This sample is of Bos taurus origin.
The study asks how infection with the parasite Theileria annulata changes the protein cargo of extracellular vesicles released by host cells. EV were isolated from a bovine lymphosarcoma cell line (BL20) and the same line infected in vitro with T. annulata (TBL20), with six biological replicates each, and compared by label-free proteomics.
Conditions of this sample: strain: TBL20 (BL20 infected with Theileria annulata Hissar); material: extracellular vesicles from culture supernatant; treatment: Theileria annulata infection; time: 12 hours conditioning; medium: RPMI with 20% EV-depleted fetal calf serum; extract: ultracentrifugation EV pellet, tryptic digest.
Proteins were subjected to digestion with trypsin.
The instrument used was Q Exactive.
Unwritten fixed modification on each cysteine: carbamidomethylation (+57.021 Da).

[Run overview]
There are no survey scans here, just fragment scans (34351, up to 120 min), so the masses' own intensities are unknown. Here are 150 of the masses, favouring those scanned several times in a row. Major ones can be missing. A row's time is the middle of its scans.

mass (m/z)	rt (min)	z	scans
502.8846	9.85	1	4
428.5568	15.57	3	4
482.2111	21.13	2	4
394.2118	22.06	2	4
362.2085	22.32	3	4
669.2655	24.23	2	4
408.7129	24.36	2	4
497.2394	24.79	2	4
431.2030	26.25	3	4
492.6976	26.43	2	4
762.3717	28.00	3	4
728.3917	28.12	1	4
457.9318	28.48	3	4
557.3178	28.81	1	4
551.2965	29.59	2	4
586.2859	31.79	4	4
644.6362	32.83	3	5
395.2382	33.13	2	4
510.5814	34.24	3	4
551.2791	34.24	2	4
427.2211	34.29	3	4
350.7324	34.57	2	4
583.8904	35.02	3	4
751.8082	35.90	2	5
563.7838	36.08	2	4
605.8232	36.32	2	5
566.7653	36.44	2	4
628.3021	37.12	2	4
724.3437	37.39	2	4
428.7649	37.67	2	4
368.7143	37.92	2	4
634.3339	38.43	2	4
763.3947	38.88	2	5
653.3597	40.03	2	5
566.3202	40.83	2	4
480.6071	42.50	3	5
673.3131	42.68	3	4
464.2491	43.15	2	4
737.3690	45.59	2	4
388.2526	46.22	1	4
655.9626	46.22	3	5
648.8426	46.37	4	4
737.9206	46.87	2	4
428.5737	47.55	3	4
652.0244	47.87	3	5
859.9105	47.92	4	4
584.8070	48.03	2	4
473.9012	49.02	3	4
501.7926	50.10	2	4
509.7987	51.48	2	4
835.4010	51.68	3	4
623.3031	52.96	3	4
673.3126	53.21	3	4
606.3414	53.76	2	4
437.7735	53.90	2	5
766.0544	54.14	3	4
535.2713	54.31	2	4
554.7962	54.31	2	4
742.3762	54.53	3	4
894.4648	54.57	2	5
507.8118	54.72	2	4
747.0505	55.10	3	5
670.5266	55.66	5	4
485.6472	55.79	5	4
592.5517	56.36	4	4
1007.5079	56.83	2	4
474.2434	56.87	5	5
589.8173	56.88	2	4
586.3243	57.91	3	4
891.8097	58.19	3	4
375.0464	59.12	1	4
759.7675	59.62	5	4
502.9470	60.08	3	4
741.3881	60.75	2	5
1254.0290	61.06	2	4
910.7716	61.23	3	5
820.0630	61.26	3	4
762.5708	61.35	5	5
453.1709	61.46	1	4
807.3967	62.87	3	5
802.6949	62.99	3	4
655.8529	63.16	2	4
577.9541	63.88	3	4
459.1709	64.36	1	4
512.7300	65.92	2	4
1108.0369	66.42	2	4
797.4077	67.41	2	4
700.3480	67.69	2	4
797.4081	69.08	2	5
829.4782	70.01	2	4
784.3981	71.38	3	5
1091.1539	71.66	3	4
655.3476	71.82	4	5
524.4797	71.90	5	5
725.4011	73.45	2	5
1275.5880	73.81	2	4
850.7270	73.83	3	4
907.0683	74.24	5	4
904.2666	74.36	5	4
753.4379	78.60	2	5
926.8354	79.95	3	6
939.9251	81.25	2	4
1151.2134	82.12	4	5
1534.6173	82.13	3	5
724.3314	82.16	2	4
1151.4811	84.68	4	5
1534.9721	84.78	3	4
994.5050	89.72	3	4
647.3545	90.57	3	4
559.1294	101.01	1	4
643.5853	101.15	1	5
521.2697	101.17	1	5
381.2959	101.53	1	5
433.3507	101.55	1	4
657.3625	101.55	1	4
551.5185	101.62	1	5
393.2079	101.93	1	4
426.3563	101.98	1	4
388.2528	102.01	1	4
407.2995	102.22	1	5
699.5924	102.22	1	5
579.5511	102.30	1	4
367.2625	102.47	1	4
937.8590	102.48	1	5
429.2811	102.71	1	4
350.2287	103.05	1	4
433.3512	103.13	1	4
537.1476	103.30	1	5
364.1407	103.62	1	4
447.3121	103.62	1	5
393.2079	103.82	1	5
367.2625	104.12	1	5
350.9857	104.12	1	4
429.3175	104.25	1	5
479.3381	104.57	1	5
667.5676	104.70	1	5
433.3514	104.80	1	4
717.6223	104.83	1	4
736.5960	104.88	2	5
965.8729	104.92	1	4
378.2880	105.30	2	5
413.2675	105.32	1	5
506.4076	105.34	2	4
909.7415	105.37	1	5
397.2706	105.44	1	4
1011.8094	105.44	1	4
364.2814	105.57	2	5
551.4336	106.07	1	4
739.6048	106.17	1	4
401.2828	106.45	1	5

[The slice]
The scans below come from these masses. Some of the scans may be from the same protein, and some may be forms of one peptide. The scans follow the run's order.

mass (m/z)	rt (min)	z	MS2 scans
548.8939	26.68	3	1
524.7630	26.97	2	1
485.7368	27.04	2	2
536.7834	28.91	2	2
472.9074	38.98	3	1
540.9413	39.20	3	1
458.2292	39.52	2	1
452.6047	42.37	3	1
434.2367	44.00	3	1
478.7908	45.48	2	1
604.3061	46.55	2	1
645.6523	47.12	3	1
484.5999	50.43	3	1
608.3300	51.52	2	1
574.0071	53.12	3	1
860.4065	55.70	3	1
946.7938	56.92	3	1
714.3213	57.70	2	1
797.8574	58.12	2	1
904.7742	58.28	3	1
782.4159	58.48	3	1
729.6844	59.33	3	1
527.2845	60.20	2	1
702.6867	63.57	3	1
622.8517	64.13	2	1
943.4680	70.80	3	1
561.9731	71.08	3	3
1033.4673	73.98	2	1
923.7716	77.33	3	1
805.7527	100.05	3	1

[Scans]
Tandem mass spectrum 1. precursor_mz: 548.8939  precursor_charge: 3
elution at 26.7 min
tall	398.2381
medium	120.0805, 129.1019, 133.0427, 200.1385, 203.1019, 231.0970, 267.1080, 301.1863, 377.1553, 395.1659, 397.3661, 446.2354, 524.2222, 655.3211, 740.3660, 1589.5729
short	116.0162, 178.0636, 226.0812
Peak identities:
120.0805 → immonium F
129.1019 → y1-H2O
133.0427 → immonium C(cam)
267.1080 → b2
301.1863 → y3
377.1553 → b3-H2O
395.1659 → b3
398.2381 → y4
524.2222 → b4-H2O
655.3211 → y6
Matches:
* EHQFCCQPCPPGK (confidence 0.90)
From: Tumor necrosis factor receptor superfamily member 6 (FAS, P51867)

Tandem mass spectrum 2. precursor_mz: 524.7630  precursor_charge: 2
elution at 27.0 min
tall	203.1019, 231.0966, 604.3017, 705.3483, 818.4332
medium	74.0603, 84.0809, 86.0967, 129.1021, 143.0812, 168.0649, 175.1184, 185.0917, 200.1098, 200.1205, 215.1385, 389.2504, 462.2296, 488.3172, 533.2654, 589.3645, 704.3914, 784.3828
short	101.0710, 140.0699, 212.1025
Peak identities:
74.0603 → a1
86.0967 → immonium L/I
143.0812 → int. AA
175.1184 → y1
203.1019 → a2
215.1385 → int. LT
231.0966 → b2
462.2296 → y4
533.2654 → y5
604.3017 → y6
705.3483 → y7
818.4332 → y8
Matches:
* TELTAATGER (confidence 0.99)
From: Disco interacting B (DIP2B, F1MLE1)

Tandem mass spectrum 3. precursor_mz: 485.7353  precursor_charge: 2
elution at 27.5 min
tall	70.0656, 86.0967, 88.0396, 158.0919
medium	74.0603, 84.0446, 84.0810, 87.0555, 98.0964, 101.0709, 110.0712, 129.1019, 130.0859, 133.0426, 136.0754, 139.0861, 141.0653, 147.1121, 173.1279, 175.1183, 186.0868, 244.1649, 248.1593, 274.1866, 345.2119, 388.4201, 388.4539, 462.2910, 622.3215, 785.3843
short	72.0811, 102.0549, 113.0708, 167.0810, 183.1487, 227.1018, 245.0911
Peak identities:
74.0603 → immonium T
84.0810 → immonium K-NH3
86.0967 → immonium L/I
87.0555 → a1
129.1019 → y1-H2O
130.0859 → y1-NH3
133.0426 → immonium C(cam)
136.0754 → immonium Y
147.1121 → y1
158.0919 → a2
186.0868 → b2
248.1593 → y2
462.2910 → y4
622.3215 → y5
785.3843 → y6
Matches:
* NAYCTLTK (confidence 0.99)
From: Tumor necrosis factor receptor superfamily member 6 (FAS, P51867)

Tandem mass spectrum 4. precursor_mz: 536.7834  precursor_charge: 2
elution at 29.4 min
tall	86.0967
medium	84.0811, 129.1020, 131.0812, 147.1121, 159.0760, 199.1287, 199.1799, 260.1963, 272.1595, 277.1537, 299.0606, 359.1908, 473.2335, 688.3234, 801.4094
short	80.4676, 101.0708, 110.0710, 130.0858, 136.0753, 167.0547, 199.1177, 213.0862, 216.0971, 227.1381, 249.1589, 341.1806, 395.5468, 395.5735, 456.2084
Peak identities:
84.0811 → immonium K-NH3
86.0967 → immonium L/I
101.0708 → immonium Q
129.1020 → y1-H2O
130.0858 → y1-NH3
131.0812 → a2
147.1121 → y1
159.0760 → b2
213.0862 → int. PD
216.0971 → int. SQ
272.1595 → b3
341.1806 → y3-H2O
359.1908 → y3
456.2084 → y4-NH3
473.2335 → y4
688.3234 → y6
801.4094 → y7
Matches:
* SALLSQNPDK (confidence 0.99)
From: 55 kDa erythrocyte membrane protein (MPP1, Q17QN6)

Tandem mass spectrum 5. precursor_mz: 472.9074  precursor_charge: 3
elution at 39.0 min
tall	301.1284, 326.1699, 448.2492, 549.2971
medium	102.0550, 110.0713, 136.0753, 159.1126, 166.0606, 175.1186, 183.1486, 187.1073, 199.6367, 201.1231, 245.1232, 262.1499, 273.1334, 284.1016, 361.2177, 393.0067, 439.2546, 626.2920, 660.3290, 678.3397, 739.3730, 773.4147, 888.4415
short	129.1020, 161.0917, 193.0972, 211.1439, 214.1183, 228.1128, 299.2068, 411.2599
Peak identities:
102.0550 → immonium E
110.0713 → immonium H
136.0753 → immonium Y
159.1126 → int. SV-CO
175.1186 → y1
183.1486 → int. PI-CO
187.1073 → int. SV
211.1439 → int. PI
245.1232 → y2-NH3
262.1499 → y2
273.1334 → a2
301.1284 → b2
326.1699 → int. PID
361.2177 → y3
439.2546 → int. PIDI
448.2492 → y4
549.2971 → y5
626.2920 → b5
660.3290 → y6-H2O
678.3397 → y6
739.3730 → b6
773.4147 → y7-H2O
888.4415 → y8-H2O
Matches:
* YHPIDIETSVSR (confidence 0.99)
From: Disco interacting B (DIP2B, F1MLE1)

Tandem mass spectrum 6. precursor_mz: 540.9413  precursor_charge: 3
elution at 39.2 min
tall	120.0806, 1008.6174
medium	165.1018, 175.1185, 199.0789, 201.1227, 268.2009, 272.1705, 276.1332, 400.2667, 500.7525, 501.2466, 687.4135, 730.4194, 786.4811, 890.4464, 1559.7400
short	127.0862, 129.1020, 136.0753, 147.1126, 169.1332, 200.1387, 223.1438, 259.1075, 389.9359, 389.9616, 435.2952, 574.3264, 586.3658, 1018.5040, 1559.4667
Peak identities:
120.0806 → immonium F
175.1185 → y1
259.1075 → b2-NH3
272.1705 → y2
276.1332 → b2
400.2667 → y3
500.7525 → y9-H2O 2+
501.2466 → y9-NH3 2+
586.3658 → y5
730.4194 → y7
890.4464 → y8
1018.5040 → y9
Matches:
* FQVDLQCGSSVKPR (confidence 0.99)
From: Galectin (LGALS8, A0A3Q1M2G9)

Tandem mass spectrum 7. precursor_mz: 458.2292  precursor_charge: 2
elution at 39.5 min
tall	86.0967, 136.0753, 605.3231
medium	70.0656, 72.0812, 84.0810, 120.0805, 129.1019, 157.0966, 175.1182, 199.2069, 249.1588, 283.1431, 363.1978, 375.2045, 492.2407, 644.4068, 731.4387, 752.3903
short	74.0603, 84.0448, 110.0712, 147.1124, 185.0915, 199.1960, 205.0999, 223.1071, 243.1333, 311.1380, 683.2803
Peak identities:
74.0603 → immonium T
84.0448 → immonium E-H2O
86.0967 → immonium L/I
120.0805 → immonium F
136.0753 → immonium Y
175.1182 → y1
243.1333 → int. LE
283.1431 → a2
311.1380 → b2
363.1978 → y3
492.2407 → y4
605.3231 → y5
752.3903 → y6
Matches:
* YFLETSR (confidence 0.99)
From: Multidrug resistance-associated protein 4 (LOC515333, G3MW12)

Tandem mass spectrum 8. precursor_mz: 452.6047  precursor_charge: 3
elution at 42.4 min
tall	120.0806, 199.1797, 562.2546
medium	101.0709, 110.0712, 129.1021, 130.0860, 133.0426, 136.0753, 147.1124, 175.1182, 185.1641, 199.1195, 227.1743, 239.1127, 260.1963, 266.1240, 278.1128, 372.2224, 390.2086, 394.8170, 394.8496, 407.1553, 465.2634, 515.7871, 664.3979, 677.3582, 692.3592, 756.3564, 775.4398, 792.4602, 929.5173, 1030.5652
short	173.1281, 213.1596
Peak identities:
101.0709 → immonium Q
110.0712 → immonium H
129.1021 → y1-H2O
130.0860 → y1-NH3
136.0753 → immonium Y
147.1124 → y1
185.1641 → int. LV-CO
199.1797 → a2
213.1596 → int. LV
227.1743 → b2
239.1127 → int. TH
260.1963 → y2
266.1240 → int. HQ
465.2634 → y7 2+
515.7871 → y8 2+
664.3979 → y5
775.4398 → y6-NH3
792.4602 → y6
929.5173 → y7
1030.5652 → y8
Matches:
* ILVTHQLQYLK (confidence 0.99)
From: Multidrug resistance-associated protein 4 (LOC515333, G3MW12)

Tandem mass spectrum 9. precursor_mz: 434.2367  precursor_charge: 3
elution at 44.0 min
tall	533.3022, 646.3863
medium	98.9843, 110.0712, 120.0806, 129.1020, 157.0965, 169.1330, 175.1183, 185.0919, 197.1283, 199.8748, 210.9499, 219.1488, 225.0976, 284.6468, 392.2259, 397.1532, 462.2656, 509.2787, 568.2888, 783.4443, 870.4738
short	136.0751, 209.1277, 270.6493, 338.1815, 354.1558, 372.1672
Peak identities:
110.0712 → immonium H
120.0806 → immonium F
157.0965 → a2
169.1330 → int. PV-CO
175.1183 → y1
185.0919 → b2
197.1283 → int. PV
225.0976 → int. SH
338.1815 → int. SHL
354.1558 → int. FSH-H2O
372.1672 → int. FSH
392.2259 → y7 2+
462.2656 → y4
509.2787 → y9 2+
533.3022 → y5
568.2888 → int. PVFSH
646.3863 → y6
783.4443 → y7
870.4738 → y8
Matches:
* SPVFSHLASSLR (confidence 0.99)
From: a variant or close relative of Multidrug resistance-associated protein 4 (LOC515333, G3MW12)

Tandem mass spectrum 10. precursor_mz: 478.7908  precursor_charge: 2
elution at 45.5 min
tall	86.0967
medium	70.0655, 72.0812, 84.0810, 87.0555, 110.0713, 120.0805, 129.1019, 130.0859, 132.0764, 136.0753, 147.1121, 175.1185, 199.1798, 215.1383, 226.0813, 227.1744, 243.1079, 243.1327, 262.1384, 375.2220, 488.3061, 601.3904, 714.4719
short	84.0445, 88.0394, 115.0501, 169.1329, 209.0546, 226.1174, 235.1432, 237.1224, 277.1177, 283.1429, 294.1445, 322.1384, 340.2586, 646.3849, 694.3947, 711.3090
Peak identities:
84.0445 → immonium Q-NH3
84.0810 → immonium K-NH3
86.0967 → immonium L/I
87.0555 → a1
88.0394 → immonium D
129.1019 → y1-H2O
130.0859 → y1-NH3
147.1121 → y1
199.1798 → int. IL-CO
226.0813 → b2-NH3
227.1744 → int. IL
243.1079 → b2
262.1384 → y2
340.2586 → int. ILI
375.2220 → y3
488.3061 → y4
601.3904 → y5
714.4719 → y6
Matches:
* NQILILDK (confidence 0.50)
* NQILIIDK (confidence 0.50)
Leucine and isoleucine cannot be told apart here.
From: a variant or close relative of Multidrug resistance-associated protein 4 (LOC515333, G3MW12)

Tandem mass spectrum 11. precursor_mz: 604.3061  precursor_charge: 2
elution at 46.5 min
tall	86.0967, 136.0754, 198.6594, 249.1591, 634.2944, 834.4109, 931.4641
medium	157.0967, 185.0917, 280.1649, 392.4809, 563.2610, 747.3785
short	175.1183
Peak identities:
86.0967 → immonium L/I
136.0754 → immonium Y
157.0967 → int. PS-CO
175.1183 → y1
185.0917 → int. PS
249.1591 → a2
563.2610 → y4
634.2944 → y5
747.3785 → y6
834.4109 → y7
931.4641 → y8
Matches:
* YIPSIAEQMR (confidence 0.99)
From: Tumor necrosis factor receptor superfamily member 6 (FAS, P51867)

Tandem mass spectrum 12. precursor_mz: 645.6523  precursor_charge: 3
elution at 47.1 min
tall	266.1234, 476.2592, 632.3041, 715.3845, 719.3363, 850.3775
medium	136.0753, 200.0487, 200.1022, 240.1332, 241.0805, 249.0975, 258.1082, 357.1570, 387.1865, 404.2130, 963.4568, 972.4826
Peak identities:
200.1022 → int. AQ
240.1332 → int. PAA
249.0975 → b2-NH3
258.1082 → int. QE
266.1234 → b2
357.1570 → int. PMQ
387.1865 → y3-NH3
404.2130 → y3
476.2592 → b4
632.3041 → y5
715.3845 → b7
719.3363 → y6
850.3775 → y7
963.4568 → y8
972.4826 → b9
Matches:
* HQPLPAAQELMSPMQEK (confidence 0.99)
From: Reduced folate transporter (SLC19A1, Q17QC9)

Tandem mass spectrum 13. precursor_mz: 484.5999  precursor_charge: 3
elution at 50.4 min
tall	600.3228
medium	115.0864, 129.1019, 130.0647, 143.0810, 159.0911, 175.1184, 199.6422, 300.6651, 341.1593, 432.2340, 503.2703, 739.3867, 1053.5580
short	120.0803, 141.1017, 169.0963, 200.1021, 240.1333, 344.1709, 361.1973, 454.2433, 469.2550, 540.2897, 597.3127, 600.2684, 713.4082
Peak identities:
115.0864 → a2
141.1017 → int. PA-CO
143.0810 → b2
159.0911 → immonium W
169.0963 → int. PA
175.1184 → y1
200.1021 → b3
240.1333 → b6-NH3 2+
300.6651 → y5 2+
341.1593 → int. PGW
344.1709 → y2-NH3
361.1973 → y2
432.2340 → y3
454.2433 → int. PGWL
469.2550 → int. KPGW
503.2703 → y4
600.3228 → y5
713.4082 → y6
739.3867 → b8
1053.5580 → y9
Matches:
* AAGAKPGWLPAAWR (confidence 0.99)
From: Reduced folate transporter (SLC19A1, Q17QC9)

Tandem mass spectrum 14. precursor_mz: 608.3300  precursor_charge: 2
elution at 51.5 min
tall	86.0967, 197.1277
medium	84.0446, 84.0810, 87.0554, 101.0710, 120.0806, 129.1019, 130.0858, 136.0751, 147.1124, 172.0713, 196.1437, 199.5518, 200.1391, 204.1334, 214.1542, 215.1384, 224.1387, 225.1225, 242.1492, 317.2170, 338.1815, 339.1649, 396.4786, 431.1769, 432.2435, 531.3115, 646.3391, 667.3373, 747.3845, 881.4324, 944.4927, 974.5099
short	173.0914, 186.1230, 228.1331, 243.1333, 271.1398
Peak identities:
84.0446 → immonium Q-NH3
84.0810 → immonium K-NH3
86.0967 → immonium L/I
87.0554 → immonium N
101.0710 → a1
129.1019 → y1-H2O
130.0858 → y1-NH3
147.1124 → y1
186.1230 → y2-H2O
197.1277 → int. LT-H2O
200.1391 → int. LN-CO
204.1334 → y2
214.1542 → a2
215.1384 → int. LT
224.1387 → b2-H2O
225.1225 → b2-NH3
228.1331 → int. LN
242.1492 → b2
317.2170 → y3
338.1815 → b3-H2O
339.1649 → b3-NH3
431.1769 → int. TDVD
432.2435 → y4
531.3115 → y5
646.3391 → y6
667.3373 → b6-H2O
747.3845 → y7
881.4324 → b8-H2O
974.5099 → y9
Matches:
* QLNLTDVDLGK (confidence 0.99)
From: Tumor necrosis factor receptor superfamily member 6 (FAS, P51867)

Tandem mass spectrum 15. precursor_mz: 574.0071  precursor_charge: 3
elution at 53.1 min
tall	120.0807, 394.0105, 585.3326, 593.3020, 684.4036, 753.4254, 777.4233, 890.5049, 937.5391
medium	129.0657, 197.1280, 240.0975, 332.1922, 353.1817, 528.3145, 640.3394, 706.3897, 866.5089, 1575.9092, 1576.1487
Peak identities:
129.0657 → int. GA
197.1280 → int. PV
332.1922 → y4
528.3145 → y6
585.3326 → y7
640.3394 → b6
684.4036 → y8
753.4254 → b7
866.5089 → b8
937.5391 → b9
Matches:
* TVRPGELLAVVGPVGAGK (confidence 0.90)
From: Multidrug resistance-associated protein 4 (LOC515333, G3MW12)

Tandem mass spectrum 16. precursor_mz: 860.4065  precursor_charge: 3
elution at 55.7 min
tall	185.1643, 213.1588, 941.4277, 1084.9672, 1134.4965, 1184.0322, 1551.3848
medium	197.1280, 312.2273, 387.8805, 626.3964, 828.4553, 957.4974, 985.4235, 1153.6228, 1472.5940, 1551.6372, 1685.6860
Peak identities:
185.1643 → a2
213.1588 → b2
312.2273 → b3
941.4277 → y7
1084.9672 → y18 2+
1134.4965 → y19 2+
1184.0322 → y20 2+
1472.5940 → y12
Matches:
* IVVVAEQRPDASEEDSFQWMSR (confidence 0.60)
From: Disco interacting B (DIP2B, F1MLE1), if the peptide is right

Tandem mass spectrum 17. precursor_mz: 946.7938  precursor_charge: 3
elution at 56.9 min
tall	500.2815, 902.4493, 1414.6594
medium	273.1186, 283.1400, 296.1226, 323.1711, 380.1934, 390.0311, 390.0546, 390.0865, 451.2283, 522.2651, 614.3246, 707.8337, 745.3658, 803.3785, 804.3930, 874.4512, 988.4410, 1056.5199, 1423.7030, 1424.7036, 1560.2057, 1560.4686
Peak identities:
283.1400 → int. PGQ
323.1711 → int. PGPA
380.1934 → int. PGPAG
451.2283 → int. PGPAGA
500.2815 → y5
614.3246 → y6
707.8337 → y13 2+
745.3658 → y7
803.3785 → b7
804.3930 → b17 2+
874.4512 → a8
902.4493 → b8
988.4410 → y9
1056.5199 → b10
1414.6594 → y13
1423.7030 → b15
1424.7036 → b15 isotope
Matches:
* SLFFNHGVPGPAGAAPSELDQMNPGQAK selected as M+1 (confidence 0.90)
From: Reduced folate transporter (SLC19A1, Q17QC9)

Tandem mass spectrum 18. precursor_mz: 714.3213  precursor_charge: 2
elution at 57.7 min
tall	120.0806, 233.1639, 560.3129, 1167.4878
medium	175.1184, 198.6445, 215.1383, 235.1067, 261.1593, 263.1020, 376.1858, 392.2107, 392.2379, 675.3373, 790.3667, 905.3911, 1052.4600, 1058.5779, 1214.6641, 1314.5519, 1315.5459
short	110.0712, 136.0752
Peak identities:
120.0806 → immonium F
175.1184 → y1
215.1383 → int. TL
233.1639 → a2
235.1067 → int. FD-CO
261.1593 → b2
263.1020 → int. FD
376.1858 → b3
560.3129 → y5
675.3373 → y6
790.3667 → y7
905.3911 → y8
1052.4600 → y9
1167.4878 → y10
1314.5519 → y11
1315.5459 → y11 isotope
Matches:
* IFDFDDDGTLNR (confidence 0.99)
From: Calcium and integrin-binding protein 1 (CIB1, Q17QE5)

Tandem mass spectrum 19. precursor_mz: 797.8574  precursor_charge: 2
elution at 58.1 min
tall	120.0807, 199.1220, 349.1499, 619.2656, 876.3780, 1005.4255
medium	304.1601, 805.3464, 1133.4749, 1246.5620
Peak identities:
120.0807 → immonium F
304.1601 → y2
349.1499 → b3
619.2656 → y5
805.3464 → y6
876.3780 → y7
1005.4255 → y8
1133.4749 → y9
1246.5620 → y10
Matches:
* NSFLQEAWGEEER (confidence 0.99)
From: Galectin (LGALS8, A0A3Q1M2G9)

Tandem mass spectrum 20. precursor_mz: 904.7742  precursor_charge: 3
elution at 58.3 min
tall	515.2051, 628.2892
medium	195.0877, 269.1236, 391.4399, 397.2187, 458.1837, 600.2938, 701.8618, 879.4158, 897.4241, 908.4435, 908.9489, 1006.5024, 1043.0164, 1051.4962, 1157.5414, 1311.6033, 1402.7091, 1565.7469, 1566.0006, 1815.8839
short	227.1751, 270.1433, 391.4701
Peak identities:
195.0877 → int. HG
269.1236 → int. PGN
270.1433 → int. PAT
397.2187 → int. PGNK
458.1837 → b3
515.2051 → b4
600.2938 → a5
628.2892 → b5
701.8618 → y12 2+
879.4158 → b8-H2O
897.4241 → b8
908.4435 → y17 2+
1006.5024 → y8
1043.0164 → y20 2+
1051.4962 → b10
1402.7091 → y12
1815.8839 → y17
Matches:
* (+42.01)-MFHGIPATPGMGAPGNKPELYEEVK (confidence 0.90)
From: Vacuolar protein sorting-associated protein 28 homolog (VPS28, Q3T178)

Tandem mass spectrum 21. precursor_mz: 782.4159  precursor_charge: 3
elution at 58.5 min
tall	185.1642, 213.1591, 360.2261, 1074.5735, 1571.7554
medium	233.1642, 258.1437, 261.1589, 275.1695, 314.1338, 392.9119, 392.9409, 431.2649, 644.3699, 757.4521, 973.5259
Peak identities:
185.1642 → a2
213.1591 → b2
233.1642 → int. FI-CO
258.1437 → y2-NH3
261.1589 → int. FI
275.1695 → y2
314.1338 → int. PTD
360.2261 → b3
431.2649 → int. VFIA
644.3699 → y5
757.4521 → y6
973.5259 → y8
1074.5735 → y9
1571.7554 → b15-NH3
Matches:
* IVFIAPTDQGTQTDTLQQLQK (confidence 0.90)
From: 55 kDa erythrocyte membrane protein (MPP1, Q17QN6)

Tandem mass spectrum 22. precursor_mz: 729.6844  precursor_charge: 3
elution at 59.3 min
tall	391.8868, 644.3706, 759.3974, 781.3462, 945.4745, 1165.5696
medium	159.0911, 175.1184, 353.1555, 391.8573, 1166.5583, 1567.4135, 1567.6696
Peak identities:
159.0911 → immonium W
175.1184 → y1
353.1555 → b3
644.3706 → y5
759.3974 → y6
781.3462 → b7
945.4745 → y7
1165.5696 → y9
Matches:
* SQHLGEELQGYWDQEVLR (confidence 0.90)
From: Multidrug resistance-associated protein 4 (LOC515333, G3MW12)

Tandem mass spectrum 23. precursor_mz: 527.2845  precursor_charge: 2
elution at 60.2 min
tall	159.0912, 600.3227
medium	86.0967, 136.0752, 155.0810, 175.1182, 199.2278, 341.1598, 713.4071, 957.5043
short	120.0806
Compared with scan 13, the neutral mass is about 398.22 Da lighter. The peaks in common include that scan's y1, y5 and y6. Shifted by that mass: that scan's b8 to 341.1598 (b3 here).
Peak identities:
86.0967 → immonium L/I
155.0810 → b2
159.0912 → immonium W
175.1182 → y1
341.1598 → b3
600.3227 → y5
713.4071 → y6
Matches:
* PGWLPAAWR (confidence 0.99)
From: Reduced folate transporter (SLC19A1, Q17QC9)

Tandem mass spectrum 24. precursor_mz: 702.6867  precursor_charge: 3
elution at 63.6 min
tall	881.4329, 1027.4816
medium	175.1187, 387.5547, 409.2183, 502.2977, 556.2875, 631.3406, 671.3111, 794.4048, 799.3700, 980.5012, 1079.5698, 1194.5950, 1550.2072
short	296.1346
Peak identities:
175.1187 → y1
296.1346 → b3
409.2183 → b4
502.2977 → y4
556.2875 → b5
631.3406 → y5
671.3111 → b6
794.4048 → y6
799.3700 → b7
881.4329 → y7
980.5012 → y8
1027.4816 → b9
1079.5698 → y9
1194.5950 → y10
Matches:
* HSAIFDQLDVVSYEEVVR (confidence 0.99)
From: 55 kDa erythrocyte membrane protein (MPP1, Q17QN6)

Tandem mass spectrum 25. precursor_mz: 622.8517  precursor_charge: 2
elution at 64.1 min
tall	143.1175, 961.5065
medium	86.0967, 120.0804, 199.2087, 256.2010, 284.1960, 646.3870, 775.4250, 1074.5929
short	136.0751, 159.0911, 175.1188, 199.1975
Peak identities:
86.0967 → immonium L/I
136.0751 → immonium Y
143.1175 → a2
175.1188 → y1
256.2010 → a3
284.1960 → b3
961.5065 → y8
1074.5929 → y9
Matches:
* LGIEAYVQVPR (confidence 0.70)
From: Dynein axonemal heavy chain 3 (DNAH3, F1MRU4), if the peptide is right

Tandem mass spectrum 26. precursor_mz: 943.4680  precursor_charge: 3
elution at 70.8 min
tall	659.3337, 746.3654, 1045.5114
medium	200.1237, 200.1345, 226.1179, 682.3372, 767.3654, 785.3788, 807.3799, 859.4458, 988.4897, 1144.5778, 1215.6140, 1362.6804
Peak identities:
226.1179 → int. PQ
659.3337 → y6
746.3654 → y7
767.3654 → b8-H2O
785.3788 → b8
859.4458 → y8
988.4897 → y9
1045.5114 → y10
1144.5778 → y11
1215.6140 → y12
1362.6804 → y13
Matches:
* ATQDGAQLPALEDGVFAVGELSPQSEAK (confidence 0.90)
From: Reduced folate transporter (SLC19A1, Q17QC9)

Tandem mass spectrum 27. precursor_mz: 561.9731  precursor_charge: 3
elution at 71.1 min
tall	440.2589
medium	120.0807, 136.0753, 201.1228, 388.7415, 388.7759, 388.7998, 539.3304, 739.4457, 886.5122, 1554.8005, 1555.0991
Peak identities:
120.0807 → immonium F
136.0753 → immonium Y
201.1228 → int. SL
440.2589 → y4
539.3304 → y5
739.4457 → y7
886.5122 → y8
Matches:
* IAYSSYIFSLVPPAR (confidence 0.90)
From: Reduced folate transporter (SLC19A1, Q17QC9)

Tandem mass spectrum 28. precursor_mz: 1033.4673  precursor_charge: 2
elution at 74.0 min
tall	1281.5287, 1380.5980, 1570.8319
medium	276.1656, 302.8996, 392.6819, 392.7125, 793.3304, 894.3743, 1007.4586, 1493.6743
Peak identities:
276.1656 → y2
793.3304 → y7
894.3743 → y8
1007.4586 → y9
1281.5287 → y11
1380.5980 → y12
1493.6743 → y13
Matches:
* EDLSQLVNCLTGESEDTR (confidence 0.90)
From: Calcium and integrin-binding protein 1 (CIB1, Q17QE5)

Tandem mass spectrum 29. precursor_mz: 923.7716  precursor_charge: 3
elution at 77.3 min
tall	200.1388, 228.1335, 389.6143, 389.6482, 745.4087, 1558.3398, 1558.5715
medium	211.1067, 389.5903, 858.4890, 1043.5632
Peak identities:
200.1388 → a2
211.1067 → b2-NH3
228.1335 → b2
745.4087 → y6
858.4890 → y7
1043.5632 → y9
Matches:
* NLDPFNEHSDEELWNALEEVQLK (confidence 0.60)
From: Multidrug resistance-associated protein 4 (LOC515333, G3MW12), if the peptide is right

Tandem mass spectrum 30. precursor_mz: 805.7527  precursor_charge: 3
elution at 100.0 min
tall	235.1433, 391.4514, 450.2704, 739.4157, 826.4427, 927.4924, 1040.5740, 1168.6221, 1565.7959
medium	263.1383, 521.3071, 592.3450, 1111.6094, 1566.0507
Peak identities:
235.1433 → a2
263.1383 → b2
450.2704 → y4
521.3071 → y5
592.3450 → y6
739.4157 → y7
826.4427 → y8
927.4924 → y9
1040.5740 → y10
1111.6094 → y11
Matches:
* VYNGAADAASTLLGALTSFAAGFVK (confidence 0.90)
From: Reduced folate transporter (SLC19A1, Q17QC9)

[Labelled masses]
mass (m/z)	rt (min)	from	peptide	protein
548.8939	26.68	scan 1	EHQFCCQPCPPGK	FAS
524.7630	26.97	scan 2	TELTAATGER	DIP2B
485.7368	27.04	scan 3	NAYCTLTK	FAS
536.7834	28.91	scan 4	SALLSQNPDK	MPP1
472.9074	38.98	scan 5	YHPIDIETSVSR	DIP2B
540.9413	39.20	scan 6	FQVDLQCGSSVKPR	LGALS8
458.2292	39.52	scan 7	YFLETSR	Multidrug resistance-associated protein 4 (G3MW12)
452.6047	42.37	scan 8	ILVTHQLQYLK	Multidrug resistance-associated protein 4 (G3MW12)
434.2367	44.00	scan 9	SPVFSHLASSLR	a variant or close relative of Multidrug resistance-associated protein 4 (G3MW12)
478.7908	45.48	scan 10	NQILILDK (I or L uncertain)	a variant or close relative of Multidrug resistance-associated protein 4 (G3MW12)
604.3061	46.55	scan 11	YIPSIAEQMR	FAS
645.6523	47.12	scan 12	HQPLPAAQELMSPMQEK	SLC19A1
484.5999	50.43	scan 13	AAGAKPGWLPAAWR	SLC19A1
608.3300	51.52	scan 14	QLNLTDVDLGK	FAS
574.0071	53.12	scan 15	TVRPGELLAVVGPVGAGK	Multidrug resistance-associated protein 4 (G3MW12)
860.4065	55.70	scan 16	IVVVAEQRPDASEEDSFQWMSR (uncertain)	DIP2B, if the peptide is right
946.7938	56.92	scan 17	SLFFNHGVPGPAGAAPSELDQMNPGQAK selected as M+1	SLC19A1
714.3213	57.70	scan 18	IFDFDDDGTLNR	CIB1
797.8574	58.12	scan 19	NSFLQEAWGEEER	LGALS8
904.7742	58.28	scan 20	(+42.01)-MFHGIPATPGMGAPGNKPELYEEVK	VPS28
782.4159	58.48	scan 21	IVFIAPTDQGTQTDTLQQLQK	MPP1
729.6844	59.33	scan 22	SQHLGEELQGYWDQEVLR	Multidrug resistance-associated protein 4 (G3MW12)
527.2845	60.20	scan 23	PGWLPAAWR	SLC19A1
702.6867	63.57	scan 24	HSAIFDQLDVVSYEEVVR	MPP1
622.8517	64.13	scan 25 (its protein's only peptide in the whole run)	LGIEAYVQVPR (uncertain)	DNAH3, if the peptide is right (rests on one peptide)
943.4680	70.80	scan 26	ATQDGAQLPALEDGVFAVGELSPQSEAK	SLC19A1
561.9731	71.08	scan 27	IAYSSYIFSLVPPAR	SLC19A1
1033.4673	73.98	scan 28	EDLSQLVNCLTGESEDTR	CIB1
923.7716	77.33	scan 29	NLDPFNEHSDEELWNALEEVQLK (uncertain)	Multidrug resistance-associated protein 4 (G3MW12), if the peptide is right
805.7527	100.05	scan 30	VYNGAADAASTLLGALTSFAAGFVK	SLC19A1

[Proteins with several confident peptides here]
- Scans 1, 3, 11 and 14: 4 peptides of Tumor necrosis factor receptor superfamily member 6 (FAS, P51867). These scans cover residues 52-64, 213-233 and 281-288 of its 323 residues.
- Scans 2 and 5: 2 peptides of Disco interacting B (DIP2B, F1MLE1). These scans cover residues 1522-1531 and 1552-1563 of its 1654 residues. Scan 16 may belong here too.
- Scans 4, 21 and 24: 3 peptides of 55 kDa erythrocyte membrane protein (MPP1, Q17QN6). These scans cover residues 259-276, 300-309 and 397-417 of its 466 residues.
- Scans 6 and 19: 2 peptides of Galectin (LGALS8, A0A3Q1M2G9). These scans cover residues 45-58 and 282-294 of its 361 residues.
- Scans 7, 8, 9, 10, 15 and 22: 6 peptides of Multidrug resistance-associated protein 4 (LOC515333, G3MW12) or of its close relatives. Scan 29 may belong here too.
- Scans 12, 13, 17, 23, 26, 27 and 30: 7 peptides of Reduced folate transporter (SLC19A1, Q17QC9). These scans cover residues 134-148, 209-250, 307-331 and 463-507 of its 508 residues.
- Scans 18 and 28: 2 peptides of Calcium and integrin-binding protein 1 (CIB1, Q17QE5). These scans cover residues 114-143 of its 191 residues.